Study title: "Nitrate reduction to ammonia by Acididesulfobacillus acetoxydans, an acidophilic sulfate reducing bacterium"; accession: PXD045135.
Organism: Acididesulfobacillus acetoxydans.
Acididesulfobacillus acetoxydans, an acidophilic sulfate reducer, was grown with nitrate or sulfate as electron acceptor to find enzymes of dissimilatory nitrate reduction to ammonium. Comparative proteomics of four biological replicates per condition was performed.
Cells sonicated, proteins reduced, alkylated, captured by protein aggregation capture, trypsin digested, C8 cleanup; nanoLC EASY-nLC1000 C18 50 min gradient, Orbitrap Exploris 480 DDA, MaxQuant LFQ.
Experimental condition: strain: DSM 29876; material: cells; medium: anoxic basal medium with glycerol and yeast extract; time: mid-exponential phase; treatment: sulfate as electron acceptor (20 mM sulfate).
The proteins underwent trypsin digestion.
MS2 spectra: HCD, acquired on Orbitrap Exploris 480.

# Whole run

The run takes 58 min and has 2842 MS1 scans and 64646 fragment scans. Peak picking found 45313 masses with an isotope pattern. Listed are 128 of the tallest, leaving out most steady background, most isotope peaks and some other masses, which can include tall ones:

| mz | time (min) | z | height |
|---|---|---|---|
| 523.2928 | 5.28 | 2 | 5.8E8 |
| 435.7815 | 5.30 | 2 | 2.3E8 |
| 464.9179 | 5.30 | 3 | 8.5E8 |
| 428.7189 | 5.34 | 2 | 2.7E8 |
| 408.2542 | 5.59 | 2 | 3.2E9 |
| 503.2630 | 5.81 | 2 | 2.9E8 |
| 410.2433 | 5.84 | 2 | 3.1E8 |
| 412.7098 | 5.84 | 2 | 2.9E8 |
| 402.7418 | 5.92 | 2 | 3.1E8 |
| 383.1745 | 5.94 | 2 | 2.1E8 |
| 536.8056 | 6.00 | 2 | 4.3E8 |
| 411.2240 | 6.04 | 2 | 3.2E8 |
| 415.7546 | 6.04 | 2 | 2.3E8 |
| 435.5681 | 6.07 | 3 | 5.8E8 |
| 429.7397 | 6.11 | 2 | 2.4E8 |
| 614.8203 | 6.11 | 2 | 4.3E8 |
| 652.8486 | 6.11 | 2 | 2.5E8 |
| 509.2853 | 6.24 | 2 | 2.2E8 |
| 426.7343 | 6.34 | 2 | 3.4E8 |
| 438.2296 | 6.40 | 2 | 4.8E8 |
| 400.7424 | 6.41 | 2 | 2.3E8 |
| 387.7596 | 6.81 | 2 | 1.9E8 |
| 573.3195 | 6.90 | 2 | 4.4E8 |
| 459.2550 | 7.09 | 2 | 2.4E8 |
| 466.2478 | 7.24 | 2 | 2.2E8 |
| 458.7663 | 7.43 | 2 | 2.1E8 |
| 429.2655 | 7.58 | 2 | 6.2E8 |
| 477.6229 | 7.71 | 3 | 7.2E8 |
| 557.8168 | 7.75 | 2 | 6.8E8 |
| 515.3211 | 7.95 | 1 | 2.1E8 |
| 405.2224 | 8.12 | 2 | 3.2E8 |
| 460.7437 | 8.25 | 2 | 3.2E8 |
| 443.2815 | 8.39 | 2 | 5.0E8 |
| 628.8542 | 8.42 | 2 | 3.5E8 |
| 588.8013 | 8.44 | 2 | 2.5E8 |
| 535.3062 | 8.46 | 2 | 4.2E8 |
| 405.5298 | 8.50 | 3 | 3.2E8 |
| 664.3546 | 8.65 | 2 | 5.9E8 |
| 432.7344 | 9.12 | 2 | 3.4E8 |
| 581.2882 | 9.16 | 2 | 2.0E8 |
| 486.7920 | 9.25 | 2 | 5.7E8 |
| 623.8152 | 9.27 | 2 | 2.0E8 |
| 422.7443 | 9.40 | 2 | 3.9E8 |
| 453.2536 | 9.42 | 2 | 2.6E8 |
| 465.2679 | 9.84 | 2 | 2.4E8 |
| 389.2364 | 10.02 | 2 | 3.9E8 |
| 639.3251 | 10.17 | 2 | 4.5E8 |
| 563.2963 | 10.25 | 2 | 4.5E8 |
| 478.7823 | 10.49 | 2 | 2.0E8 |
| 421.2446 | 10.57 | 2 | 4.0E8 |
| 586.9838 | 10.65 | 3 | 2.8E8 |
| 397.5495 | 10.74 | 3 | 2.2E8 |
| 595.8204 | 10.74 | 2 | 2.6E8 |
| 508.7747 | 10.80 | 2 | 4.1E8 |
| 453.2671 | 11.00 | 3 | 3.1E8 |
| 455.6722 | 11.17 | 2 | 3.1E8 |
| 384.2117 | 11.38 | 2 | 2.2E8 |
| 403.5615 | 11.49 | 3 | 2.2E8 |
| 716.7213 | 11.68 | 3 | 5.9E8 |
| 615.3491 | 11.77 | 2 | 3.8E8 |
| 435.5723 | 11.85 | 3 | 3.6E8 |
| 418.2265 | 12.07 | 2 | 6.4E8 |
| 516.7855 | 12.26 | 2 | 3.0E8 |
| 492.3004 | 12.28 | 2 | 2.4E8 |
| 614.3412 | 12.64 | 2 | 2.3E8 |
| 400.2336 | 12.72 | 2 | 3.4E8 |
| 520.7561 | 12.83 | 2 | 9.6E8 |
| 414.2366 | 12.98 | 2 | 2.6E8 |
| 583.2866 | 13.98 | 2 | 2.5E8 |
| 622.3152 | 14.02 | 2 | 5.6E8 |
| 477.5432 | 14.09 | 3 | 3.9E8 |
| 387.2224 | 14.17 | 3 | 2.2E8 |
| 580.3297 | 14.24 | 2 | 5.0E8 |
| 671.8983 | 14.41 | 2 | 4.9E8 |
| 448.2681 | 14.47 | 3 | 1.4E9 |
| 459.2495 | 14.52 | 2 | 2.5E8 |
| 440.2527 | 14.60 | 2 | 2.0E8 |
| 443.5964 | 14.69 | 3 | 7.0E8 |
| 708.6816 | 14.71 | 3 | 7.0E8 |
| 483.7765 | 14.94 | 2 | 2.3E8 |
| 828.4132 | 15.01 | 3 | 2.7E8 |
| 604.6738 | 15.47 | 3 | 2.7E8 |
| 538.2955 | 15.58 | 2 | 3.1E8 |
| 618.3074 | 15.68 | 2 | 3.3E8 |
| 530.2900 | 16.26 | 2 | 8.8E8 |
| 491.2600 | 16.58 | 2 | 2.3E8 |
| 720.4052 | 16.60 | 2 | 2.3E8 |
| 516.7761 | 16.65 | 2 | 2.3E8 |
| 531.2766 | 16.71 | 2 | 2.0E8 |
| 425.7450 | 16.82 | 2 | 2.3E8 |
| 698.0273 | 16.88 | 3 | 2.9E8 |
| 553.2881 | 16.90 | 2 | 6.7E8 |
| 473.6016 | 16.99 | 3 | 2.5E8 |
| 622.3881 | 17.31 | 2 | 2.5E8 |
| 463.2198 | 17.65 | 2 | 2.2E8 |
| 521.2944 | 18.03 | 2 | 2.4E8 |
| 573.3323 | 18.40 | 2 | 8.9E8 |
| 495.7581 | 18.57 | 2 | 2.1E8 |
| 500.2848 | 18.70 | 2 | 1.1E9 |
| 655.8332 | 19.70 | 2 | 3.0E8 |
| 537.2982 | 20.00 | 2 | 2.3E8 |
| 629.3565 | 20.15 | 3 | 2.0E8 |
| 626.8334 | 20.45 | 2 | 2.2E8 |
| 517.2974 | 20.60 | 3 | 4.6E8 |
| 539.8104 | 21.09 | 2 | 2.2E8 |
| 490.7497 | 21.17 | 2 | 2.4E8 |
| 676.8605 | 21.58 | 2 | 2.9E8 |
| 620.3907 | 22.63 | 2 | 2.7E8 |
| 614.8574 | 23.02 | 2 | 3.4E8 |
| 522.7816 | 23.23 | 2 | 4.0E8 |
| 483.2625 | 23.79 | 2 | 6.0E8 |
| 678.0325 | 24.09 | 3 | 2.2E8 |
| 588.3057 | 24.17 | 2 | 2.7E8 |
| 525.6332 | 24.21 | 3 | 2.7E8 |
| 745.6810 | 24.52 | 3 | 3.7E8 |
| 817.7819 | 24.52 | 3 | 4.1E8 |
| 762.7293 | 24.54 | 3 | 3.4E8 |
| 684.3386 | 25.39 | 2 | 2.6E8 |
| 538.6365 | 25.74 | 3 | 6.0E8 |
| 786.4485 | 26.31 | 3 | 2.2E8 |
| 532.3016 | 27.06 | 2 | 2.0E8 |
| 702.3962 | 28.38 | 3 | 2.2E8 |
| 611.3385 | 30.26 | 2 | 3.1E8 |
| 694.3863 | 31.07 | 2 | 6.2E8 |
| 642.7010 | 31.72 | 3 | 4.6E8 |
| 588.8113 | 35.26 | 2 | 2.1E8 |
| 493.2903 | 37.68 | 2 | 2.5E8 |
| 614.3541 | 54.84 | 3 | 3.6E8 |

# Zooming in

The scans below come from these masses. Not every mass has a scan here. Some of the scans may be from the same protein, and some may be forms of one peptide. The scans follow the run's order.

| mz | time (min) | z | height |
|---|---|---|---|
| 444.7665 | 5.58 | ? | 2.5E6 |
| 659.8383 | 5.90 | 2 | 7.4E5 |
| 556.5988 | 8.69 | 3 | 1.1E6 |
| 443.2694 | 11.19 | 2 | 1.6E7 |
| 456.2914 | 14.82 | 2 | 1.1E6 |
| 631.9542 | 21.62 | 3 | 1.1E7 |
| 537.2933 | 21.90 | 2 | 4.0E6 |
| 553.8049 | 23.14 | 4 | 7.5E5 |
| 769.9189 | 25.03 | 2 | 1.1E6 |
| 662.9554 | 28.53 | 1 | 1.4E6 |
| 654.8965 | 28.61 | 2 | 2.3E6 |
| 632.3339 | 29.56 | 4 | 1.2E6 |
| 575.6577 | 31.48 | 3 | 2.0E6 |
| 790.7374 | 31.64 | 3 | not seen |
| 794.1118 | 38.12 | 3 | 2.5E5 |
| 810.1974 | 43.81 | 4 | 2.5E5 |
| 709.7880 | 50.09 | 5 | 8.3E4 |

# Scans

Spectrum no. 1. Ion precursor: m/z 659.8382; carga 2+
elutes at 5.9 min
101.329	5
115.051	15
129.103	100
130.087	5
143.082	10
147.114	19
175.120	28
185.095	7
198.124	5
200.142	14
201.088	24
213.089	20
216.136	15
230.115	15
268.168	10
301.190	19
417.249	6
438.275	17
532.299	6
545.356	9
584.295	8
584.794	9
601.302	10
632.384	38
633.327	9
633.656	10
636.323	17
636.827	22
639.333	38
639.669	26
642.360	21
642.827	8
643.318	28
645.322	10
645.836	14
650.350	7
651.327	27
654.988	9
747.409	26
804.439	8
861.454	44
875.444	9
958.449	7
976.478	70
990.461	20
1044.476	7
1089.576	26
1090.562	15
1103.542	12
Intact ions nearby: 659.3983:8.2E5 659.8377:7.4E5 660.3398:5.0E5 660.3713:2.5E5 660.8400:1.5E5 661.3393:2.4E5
Proposed sequence: no peptide assigned

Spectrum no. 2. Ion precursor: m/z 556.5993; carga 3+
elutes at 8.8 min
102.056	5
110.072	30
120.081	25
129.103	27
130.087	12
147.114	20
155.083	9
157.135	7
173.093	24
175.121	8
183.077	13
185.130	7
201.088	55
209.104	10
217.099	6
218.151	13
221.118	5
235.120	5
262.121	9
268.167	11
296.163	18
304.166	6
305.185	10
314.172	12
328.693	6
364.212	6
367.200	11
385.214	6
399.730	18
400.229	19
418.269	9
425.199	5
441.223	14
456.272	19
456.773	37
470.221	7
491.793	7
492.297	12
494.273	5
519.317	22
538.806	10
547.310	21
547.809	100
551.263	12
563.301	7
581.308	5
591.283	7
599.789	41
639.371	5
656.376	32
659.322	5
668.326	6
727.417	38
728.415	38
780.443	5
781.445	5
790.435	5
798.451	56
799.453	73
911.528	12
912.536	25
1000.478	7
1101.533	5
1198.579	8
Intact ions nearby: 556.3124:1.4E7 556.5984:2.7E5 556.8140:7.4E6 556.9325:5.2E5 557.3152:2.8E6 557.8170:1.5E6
Proposed sequence: unidentified
Several fragments fit a peptide of similar m/z: EAIAAHTLSAK (2+), giving y1 147.114, b2 201.088, y2 218.151, b3 314.172, y4 418.269, y5 519.317, y6 656.376, y8 798.451, y9 911.528

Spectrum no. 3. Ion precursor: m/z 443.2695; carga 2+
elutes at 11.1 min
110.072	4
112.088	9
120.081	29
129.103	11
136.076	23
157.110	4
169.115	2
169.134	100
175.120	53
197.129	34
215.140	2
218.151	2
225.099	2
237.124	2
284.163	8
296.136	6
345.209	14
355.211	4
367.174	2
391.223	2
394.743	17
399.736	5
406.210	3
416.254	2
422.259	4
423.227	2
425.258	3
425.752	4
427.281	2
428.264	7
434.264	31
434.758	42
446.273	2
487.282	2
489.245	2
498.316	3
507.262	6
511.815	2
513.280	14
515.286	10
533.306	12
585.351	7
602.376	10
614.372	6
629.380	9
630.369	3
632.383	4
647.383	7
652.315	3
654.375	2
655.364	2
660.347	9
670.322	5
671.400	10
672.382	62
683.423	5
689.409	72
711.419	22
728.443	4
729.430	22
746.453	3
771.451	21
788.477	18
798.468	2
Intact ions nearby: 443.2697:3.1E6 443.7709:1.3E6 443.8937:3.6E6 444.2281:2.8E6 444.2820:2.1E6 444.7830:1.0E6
Proposed sequence: TLGRVPSR (prob. 0.90)
Assigned peaks: [(175.120, "y1"), (614.372, "y5"), (671.400, "y6"), (215.140, "b2"), (428.264, "b4"), (711.419, "b7"), (157.110, "y1-H2O"), (654.375, "y6-NH3"), (197.129, "b2-H2O"), (683.423, "a7"), (434.264, "parent-H2O++"), (434.758, "parent-NH3++"), (284.163, "int VPS"), (112.088, "imm R-NH3")]
Looks chimeric with: NKYTYFASHAK (3+), giving y2 218.151, y3 355.211, b3 406.210, b4 507.262, y5 513.280, y6 660.347, b5 670.322

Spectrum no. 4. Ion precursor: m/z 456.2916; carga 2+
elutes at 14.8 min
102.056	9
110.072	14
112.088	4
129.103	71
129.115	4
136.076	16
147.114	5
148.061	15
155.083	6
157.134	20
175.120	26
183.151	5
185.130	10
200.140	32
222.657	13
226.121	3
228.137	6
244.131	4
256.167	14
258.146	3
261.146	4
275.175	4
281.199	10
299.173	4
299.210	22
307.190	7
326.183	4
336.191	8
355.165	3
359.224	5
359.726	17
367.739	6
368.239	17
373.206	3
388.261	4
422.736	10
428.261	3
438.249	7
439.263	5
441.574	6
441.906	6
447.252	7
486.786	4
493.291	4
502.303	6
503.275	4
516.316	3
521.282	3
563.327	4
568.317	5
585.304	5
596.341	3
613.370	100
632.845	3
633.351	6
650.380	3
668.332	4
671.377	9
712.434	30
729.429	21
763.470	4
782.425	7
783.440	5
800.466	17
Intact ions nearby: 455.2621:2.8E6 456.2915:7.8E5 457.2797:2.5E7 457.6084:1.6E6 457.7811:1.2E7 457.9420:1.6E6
Proposed sequence: AKVPLLDR (prob. 0.90)
Assigned peaks: [(175.120, "y1"), (516.316, "y4"), (613.370, "y5"), (307.190, "y5++"), (712.434, "y6"), (200.140, "b2"), (299.210, "b3"), (596.341, "y5-NH3"), (281.199, "b3-H2O"), (112.088, "imm R-NH3"), (129.115, "imm R")]
Looks chimeric with: LANLNLQK (2+), giving y1 147.114, b2 185.130, y2 275.175, b3 299.173, y4 502.303, y6 729.429, y7 800.466

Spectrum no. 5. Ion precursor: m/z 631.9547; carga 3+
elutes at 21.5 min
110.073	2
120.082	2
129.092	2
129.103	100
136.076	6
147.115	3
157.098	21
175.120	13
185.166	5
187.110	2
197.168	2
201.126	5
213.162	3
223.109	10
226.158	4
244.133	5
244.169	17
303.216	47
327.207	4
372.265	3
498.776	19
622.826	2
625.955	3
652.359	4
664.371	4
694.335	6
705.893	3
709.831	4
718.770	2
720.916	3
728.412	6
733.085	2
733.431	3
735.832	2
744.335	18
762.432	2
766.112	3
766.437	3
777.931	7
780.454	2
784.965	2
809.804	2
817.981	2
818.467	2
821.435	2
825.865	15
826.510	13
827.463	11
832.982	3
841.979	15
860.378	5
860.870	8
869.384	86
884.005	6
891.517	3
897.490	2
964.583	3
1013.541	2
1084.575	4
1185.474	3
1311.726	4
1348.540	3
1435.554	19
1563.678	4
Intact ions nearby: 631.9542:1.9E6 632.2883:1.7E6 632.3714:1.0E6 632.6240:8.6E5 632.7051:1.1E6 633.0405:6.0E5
Proposed sequence: no reliable match

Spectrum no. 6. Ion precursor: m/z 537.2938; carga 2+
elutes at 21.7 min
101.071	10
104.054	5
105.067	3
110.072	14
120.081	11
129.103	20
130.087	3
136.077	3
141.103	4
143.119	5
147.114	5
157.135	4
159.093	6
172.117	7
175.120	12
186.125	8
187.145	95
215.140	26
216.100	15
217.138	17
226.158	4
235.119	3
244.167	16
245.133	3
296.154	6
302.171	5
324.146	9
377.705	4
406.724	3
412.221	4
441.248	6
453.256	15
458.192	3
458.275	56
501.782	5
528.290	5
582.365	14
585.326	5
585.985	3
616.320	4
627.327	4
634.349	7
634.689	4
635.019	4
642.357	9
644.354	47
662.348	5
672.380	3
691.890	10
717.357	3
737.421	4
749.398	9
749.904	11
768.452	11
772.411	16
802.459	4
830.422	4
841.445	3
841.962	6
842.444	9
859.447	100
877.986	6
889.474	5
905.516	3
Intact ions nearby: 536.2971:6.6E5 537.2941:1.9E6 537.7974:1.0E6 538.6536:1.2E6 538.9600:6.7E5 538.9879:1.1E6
Proposed sequence: TLSQWPSVR (prob. 0.99)
Assigned peaks: [(175.120, "y1"), (458.275, "y4"), (644.354, "y5"), (772.411, "y6"), (859.447, "y7"), (215.140, "b2"), (302.171, "b3"), (441.248, "y4-NH3"), (627.327, "y5-NH3"), (377.705, "y6-H2O++"), (841.445, "y7-H2O"), (412.221, "b4-H2O"), (187.145, "a2"), (528.290, "parent-H2O++"), (216.100, "int SQ"), (101.071, "imm Q"), (159.093, "imm W")]

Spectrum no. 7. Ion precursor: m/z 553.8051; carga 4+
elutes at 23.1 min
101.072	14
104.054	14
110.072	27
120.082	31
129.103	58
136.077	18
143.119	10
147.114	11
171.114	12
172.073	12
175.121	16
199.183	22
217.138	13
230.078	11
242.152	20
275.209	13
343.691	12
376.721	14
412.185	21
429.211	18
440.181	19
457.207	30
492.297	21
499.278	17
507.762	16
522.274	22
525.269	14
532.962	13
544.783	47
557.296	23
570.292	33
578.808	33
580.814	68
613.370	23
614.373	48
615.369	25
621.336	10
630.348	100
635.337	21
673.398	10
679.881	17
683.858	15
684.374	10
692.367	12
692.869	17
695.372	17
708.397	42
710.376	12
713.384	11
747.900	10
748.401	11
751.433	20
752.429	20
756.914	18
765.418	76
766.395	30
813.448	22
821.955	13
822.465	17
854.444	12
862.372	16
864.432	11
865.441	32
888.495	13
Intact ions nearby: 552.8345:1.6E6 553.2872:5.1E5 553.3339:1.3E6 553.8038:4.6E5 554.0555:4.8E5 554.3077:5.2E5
Proposed sequence: AGDNVLINGVVYTARDAAHKK (prob. 0.99)
Assigned peaks: [(147.114, "y1"), (275.209, "y2"), (242.152, "y4++"), (499.278, "y9++"), (580.814, "y10++"), (630.348, "y11++"), (679.881, "y12++"), (708.397, "y13++"), (765.418, "y14++"), (821.955, "y15++"), (695.372, "y19+++"), (457.207, "b5"), (570.292, "b6"), (854.444, "b9"), (865.441, "b17++"), (129.103, "y1-H2O"), (621.336, "y11-H2O++"), (756.914, "y14-NH3++"), (813.448, "y15-NH3++"), (440.181, "b5-NH3"), (101.072, "a2"), (429.211, "a5"), (172.073, "int NG"), (230.078, "int DN"), (110.072, "imm H"), (136.077, "imm Y")]

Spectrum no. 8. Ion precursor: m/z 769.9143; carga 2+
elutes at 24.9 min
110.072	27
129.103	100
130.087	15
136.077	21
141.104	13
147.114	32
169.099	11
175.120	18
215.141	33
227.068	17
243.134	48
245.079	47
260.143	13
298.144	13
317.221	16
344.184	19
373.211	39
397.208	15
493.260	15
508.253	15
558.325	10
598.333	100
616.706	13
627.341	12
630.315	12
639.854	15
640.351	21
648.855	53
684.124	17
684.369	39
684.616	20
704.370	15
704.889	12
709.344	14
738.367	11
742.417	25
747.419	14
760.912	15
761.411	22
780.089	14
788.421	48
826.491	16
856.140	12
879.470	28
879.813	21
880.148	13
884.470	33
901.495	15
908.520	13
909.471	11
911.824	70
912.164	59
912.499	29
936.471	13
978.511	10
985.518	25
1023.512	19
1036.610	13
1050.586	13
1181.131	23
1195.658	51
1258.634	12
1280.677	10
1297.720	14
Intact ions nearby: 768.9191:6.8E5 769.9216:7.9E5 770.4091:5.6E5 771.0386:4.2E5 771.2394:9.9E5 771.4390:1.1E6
Proposed sequence: IETPLTHEMVAGLK (prob. 0.90)
Assigned peaks: [(147.114, "y1"), (317.221, "y3"), (747.419, "y7"), (884.470, "y8"), (985.518, "y9"), (493.260, "y9++"), (1195.658, "y11"), (598.333, "y11++"), (648.855, "y12++"), (243.134, "b2"), (344.184, "b3"), (129.103, "y1-H2O"), (130.087, "y1-NH3"), (639.854, "y12-H2O++"), (640.351, "y12-NH3++"), (704.370, "y13-H2O++"), (215.141, "a2"), (760.912, "parent-H2O++"), (761.411, "parent-NH3++"), (110.072, "imm H")]
Looks chimeric with: AVEHAIKGMLPHNSLGAQMFR (3+), giving y1 175.120, b5 508.253, y8 909.471, y9 1023.512, b10 1050.586

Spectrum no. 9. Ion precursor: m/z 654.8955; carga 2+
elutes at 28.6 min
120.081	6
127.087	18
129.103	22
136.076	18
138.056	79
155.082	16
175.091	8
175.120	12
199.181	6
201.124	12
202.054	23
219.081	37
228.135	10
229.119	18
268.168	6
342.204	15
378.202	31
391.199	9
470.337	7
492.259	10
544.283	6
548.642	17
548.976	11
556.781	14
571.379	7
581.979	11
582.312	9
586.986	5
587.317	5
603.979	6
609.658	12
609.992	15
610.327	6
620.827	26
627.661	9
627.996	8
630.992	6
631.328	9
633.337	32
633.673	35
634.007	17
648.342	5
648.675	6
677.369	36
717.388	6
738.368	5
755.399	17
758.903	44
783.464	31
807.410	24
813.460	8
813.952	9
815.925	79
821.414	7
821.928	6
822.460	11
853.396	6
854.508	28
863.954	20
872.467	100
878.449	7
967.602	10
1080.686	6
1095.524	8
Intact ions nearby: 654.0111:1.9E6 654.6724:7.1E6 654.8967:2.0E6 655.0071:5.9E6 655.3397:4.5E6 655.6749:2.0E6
Proposed sequence: EVLIAPDTPILK (prob. 0.90)
Assigned peaks: [(470.337, "y4"), (571.379, "y5"), (783.464, "y7"), (854.508, "y8"), (967.602, "y9"), (1080.686, "y10"), (229.119, "b2"), (342.204, "b3"), (129.103, "y1-H2O"), (201.124, "a2")]

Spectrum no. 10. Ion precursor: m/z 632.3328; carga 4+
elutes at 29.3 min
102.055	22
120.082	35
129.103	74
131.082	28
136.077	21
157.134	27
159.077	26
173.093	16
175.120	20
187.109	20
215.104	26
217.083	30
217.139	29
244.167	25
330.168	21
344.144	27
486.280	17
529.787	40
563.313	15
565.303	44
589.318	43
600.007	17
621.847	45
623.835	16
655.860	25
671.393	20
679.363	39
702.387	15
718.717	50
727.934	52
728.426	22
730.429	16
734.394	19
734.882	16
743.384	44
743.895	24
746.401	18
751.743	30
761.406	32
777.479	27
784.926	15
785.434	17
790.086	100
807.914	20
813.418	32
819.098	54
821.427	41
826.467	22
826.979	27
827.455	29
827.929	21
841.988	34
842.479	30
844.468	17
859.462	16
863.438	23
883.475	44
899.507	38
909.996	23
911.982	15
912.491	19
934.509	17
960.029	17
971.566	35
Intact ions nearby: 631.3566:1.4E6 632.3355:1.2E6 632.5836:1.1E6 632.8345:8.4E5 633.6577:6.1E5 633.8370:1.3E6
Proposed sequence: ASDVVRGQVEQDLAGLGEEELRR (prob. 0.99)
Assigned peaks: [(175.120, "y1"), (702.387, "y5"), (529.787, "y9++"), (565.303, "y10++"), (621.847, "y11++"), (679.363, "y12++"), (743.384, "y13++"), (807.914, "y14++"), (718.717, "y19+++"), (751.743, "y20+++"), (790.086, "y21+++"), (819.098, "y22+++"), (159.077, "b2"), (813.418, "b8"), (912.491, "b9"), (734.882, "b14++"), (734.394, "y13-H2O++"), (131.082, "a2"), (785.434, "a8"), (102.055, "imm E")]

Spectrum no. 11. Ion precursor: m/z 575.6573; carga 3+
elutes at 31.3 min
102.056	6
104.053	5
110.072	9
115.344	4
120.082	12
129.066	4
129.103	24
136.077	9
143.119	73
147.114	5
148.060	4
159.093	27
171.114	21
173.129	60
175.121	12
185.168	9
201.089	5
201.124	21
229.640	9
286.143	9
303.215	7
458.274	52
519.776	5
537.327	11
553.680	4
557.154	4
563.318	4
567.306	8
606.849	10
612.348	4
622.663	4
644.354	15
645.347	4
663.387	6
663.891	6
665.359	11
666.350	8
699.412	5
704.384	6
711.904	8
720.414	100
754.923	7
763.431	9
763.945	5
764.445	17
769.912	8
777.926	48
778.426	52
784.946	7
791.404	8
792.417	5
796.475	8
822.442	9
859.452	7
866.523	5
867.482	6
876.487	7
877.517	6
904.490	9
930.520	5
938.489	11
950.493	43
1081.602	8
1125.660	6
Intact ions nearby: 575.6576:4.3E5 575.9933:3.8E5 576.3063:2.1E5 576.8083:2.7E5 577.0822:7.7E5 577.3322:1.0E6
Against scan 6, this peptide measures about 651.38 Da heavier. Shared peaks include scan 6's y1, y4, y5 and y7. Shifted by that mass: that scan's b2 to 866.523 (b8 here).
Proposed sequence: GIDPIRTLSQWPSVR (prob. 0.90)
Assigned peaks: [(175.121, "y1"), (458.274, "y4"), (229.640, "y4++"), (644.354, "y5"), (859.452, "y7"), (720.414, "y12++"), (777.926, "y13++"), (171.114, "b2"), (286.143, "b3"), (866.523, "b8"), (1081.602, "b10"), (711.904, "y12-NH3++"), (143.119, "a2"), (173.129, "int LS-CO"), (201.124, "int LS"), (159.093, "imm W"), (778.426, "y13++ 13C")]

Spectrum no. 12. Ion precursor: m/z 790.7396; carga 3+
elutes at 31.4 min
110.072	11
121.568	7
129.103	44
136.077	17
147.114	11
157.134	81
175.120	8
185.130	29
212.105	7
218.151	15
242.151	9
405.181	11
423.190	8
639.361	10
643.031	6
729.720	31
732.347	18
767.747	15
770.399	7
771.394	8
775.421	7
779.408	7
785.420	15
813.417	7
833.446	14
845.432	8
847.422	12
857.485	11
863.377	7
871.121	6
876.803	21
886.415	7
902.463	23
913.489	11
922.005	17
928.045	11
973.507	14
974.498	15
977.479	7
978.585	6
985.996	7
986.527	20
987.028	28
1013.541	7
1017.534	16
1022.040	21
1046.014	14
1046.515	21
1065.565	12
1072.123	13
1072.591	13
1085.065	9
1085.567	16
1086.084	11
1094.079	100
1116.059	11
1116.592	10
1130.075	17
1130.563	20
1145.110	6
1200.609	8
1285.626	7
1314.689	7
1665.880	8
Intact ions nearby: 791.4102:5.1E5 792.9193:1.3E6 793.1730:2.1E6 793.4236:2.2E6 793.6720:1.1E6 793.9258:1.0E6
Proposed sequence: ASDVVRGQVEQDLAGLGEEELR (prob. 0.90)
Assigned peaks: [(175.120, "y1"), (732.347, "y6"), (845.432, "y7"), (902.463, "y8"), (973.507, "y9"), (813.417, "b8"), (977.479, "b19++"), (770.399, "y14-H2O++")]

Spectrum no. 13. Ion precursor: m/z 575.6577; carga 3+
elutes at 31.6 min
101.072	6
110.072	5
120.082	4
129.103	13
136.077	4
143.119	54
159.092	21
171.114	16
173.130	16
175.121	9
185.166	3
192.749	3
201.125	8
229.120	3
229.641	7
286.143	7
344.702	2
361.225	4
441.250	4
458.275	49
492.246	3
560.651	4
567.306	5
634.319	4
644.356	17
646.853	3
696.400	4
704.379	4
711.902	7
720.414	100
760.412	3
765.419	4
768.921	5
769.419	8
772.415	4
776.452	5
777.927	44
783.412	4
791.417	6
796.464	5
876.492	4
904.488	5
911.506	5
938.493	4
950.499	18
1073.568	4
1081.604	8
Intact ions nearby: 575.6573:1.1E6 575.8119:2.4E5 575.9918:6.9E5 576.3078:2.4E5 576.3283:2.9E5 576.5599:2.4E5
The same precursor as scan 11 and at about the same time. Shared peaks include that scan's b3, b10, y1, y4, y4++, y5, y12++ and y13++.
Proposed sequence: GIDPIRTLSQWPSVR (prob. 0.99)
Assigned peaks: [(175.121, "y1"), (361.225, "y3"), (458.275, "y4"), (229.641, "y4++"), (644.356, "y5"), (772.415, "y6"), (720.414, "y12++"), (777.927, "y13++"), (171.114, "b2"), (286.143, "b3"), (1081.604, "b10"), (441.250, "y4-NH3"), (711.902, "y12-NH3++"), (768.921, "y13-H2O++"), (769.419, "y13-NH3++"), (143.119, "a2"), (173.130, "int LS-CO"), (201.125, "int LS"), (229.120, "int ID"), (101.072, "imm Q"), (159.092, "imm W")]

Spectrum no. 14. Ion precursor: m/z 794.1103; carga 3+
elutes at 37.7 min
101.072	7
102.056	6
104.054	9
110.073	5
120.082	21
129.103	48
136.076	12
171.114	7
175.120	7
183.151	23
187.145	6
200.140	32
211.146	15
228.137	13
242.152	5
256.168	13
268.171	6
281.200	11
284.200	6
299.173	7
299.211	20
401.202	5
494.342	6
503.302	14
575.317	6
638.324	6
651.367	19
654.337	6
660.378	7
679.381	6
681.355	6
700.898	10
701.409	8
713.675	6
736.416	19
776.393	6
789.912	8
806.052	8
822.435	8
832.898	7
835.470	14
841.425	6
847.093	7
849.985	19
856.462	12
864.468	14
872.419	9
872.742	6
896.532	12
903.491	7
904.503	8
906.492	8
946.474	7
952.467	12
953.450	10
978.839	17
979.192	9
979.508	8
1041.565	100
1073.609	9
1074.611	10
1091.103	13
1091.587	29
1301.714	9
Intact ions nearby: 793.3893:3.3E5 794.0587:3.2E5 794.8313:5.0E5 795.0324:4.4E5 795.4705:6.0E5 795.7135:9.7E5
Against scan 4, the neutral mass is about 1468.74 Da heavier. Recurring here: scan 4's b2, b3 and y1. Moved by the same mass, divided by the ion's charge: scan 4's y5++ to 1041.565 (y18++ here).
Proposed sequence: AKVPLLDRGYLFGDGVYEVLR (prob. 0.90)
Assigned peaks: [(175.120, "y1"), (679.381, "y5"), (835.470, "y7"), (822.435, "y14++"), (1041.565, "y18++"), (1091.103, "y19++"), (200.140, "b2"), (299.211, "b3"), (281.200, "b3-H2O"), (102.056, "imm E"), (120.082, "imm F"), (136.076, "imm Y")]

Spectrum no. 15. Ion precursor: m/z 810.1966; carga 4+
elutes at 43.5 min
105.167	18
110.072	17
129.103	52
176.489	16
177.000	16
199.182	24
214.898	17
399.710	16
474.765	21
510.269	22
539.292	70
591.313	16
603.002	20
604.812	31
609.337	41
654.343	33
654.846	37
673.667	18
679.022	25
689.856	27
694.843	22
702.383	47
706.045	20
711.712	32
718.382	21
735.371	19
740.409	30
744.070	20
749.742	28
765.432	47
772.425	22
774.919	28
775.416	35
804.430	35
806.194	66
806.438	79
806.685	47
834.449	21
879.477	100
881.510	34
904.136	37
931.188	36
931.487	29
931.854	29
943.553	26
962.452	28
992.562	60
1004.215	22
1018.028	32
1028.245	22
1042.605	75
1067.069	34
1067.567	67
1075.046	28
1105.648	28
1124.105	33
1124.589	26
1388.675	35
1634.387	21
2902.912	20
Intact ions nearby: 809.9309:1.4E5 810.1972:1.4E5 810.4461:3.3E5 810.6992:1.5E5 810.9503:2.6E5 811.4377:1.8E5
Proposed sequence: RIETPLTHEMVAGLKAGDNVLINGVVYTAR (prob. 0.90)
Assigned peaks: [(510.269, "y4"), (609.337, "y5"), (765.432, "y7"), (879.477, "y8"), (992.562, "y9"), (1105.648, "y10"), (474.765, "b8++"), (539.292, "b9++"), (604.812, "b10++"), (654.343, "b11++"), (689.856, "b12++"), (718.382, "b13++"), (774.919, "b14++"), (1067.069, "b20++"), (711.712, "b20+++"), (772.425, "y15-H2O++"), (110.072, "imm H"), (654.846, "b11++ 13C"), (775.416, "b14++ 13C"), (1067.567, "b20++ 13C")]

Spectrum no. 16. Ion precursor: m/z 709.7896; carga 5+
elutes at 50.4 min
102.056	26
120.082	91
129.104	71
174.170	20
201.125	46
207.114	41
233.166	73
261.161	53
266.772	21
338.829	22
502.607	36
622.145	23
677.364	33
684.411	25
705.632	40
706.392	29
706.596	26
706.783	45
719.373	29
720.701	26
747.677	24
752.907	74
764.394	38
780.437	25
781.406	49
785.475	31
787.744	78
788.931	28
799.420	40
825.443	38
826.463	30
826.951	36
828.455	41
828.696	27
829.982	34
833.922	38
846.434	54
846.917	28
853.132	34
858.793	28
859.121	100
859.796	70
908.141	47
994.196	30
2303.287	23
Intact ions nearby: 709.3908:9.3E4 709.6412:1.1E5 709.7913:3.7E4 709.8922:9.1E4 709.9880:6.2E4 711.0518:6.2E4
Proposed sequence: no peptide assigned

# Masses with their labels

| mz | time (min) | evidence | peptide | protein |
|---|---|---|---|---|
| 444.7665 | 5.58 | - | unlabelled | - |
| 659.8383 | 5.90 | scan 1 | unlabelled | - |
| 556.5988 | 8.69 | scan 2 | unlabelled | - |
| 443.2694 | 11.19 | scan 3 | TLGRVPSR | CO dehydrogenase flavoprotein-like, FAD-binding, subdomain 2 (A0A8S0WAE5) |
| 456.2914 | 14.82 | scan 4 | AKVPLLDR | D-alanine aminotransferase (A0A8S0VWN3) |
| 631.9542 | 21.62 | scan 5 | unlabelled | - |
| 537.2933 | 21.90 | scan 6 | TLSQWPSVR | Uridine kinase (A0A8S0VWP1) |
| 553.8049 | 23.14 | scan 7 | AGDNVLINGVVYTARDAAHKK | Fumarate hydratase (A0A8S0W1L4) |
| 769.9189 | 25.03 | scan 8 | IETPLTHEMVAGLK | Fumarate hydratase (A0A8S0W1L4) |
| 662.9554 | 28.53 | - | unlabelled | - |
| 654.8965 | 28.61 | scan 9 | EVLIAPDTPILK | Mannose-1-phosphate guanyltransferase (A0A8S0WA67) |
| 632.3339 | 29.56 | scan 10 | ASDVVRGQVEQDLAGLGEEELRR | tpiA |
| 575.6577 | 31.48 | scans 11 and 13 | GIDPIRTLSQWPSVR | Uridine kinase (A0A8S0VWP1) |
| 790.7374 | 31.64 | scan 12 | ASDVVRGQVEQDLAGLGEEELR | tpiA |
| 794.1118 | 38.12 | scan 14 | AKVPLLDRGYLFGDGVYEVLR | D-alanine aminotransferase (A0A8S0VWN3) |
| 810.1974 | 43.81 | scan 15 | RIETPLTHEMVAGLKAGDNVLINGVVYTAR | Fumarate hydratase (A0A8S0W1L4) |
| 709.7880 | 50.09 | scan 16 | unlabelled | - |

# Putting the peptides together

- Scans 4 and 14: 2 peptides of D-alanine aminotransferase (DEACI_1381, A0A8S0VWN3). These scans cover residues 17-37 of its 283 residues.
- Scans 6, 11 and 13: 2 peptides of Uridine kinase (DEACI_1401, A0A8S0VWP1). These scans cover residues 366-380 of its 465 residues.
- Scans 7, 8 and 15: 3 peptides of Fumarate hydratase (DEACI_0124, A0A8S0W1L4). These scans cover residues 6-41 of its 185 residues.
- Scans 10 and 12: 2 peptides of Triosephosphate isomerase (tpiA, A0A8S0WVL2). These scans cover residues 141-163 of its 251 residues.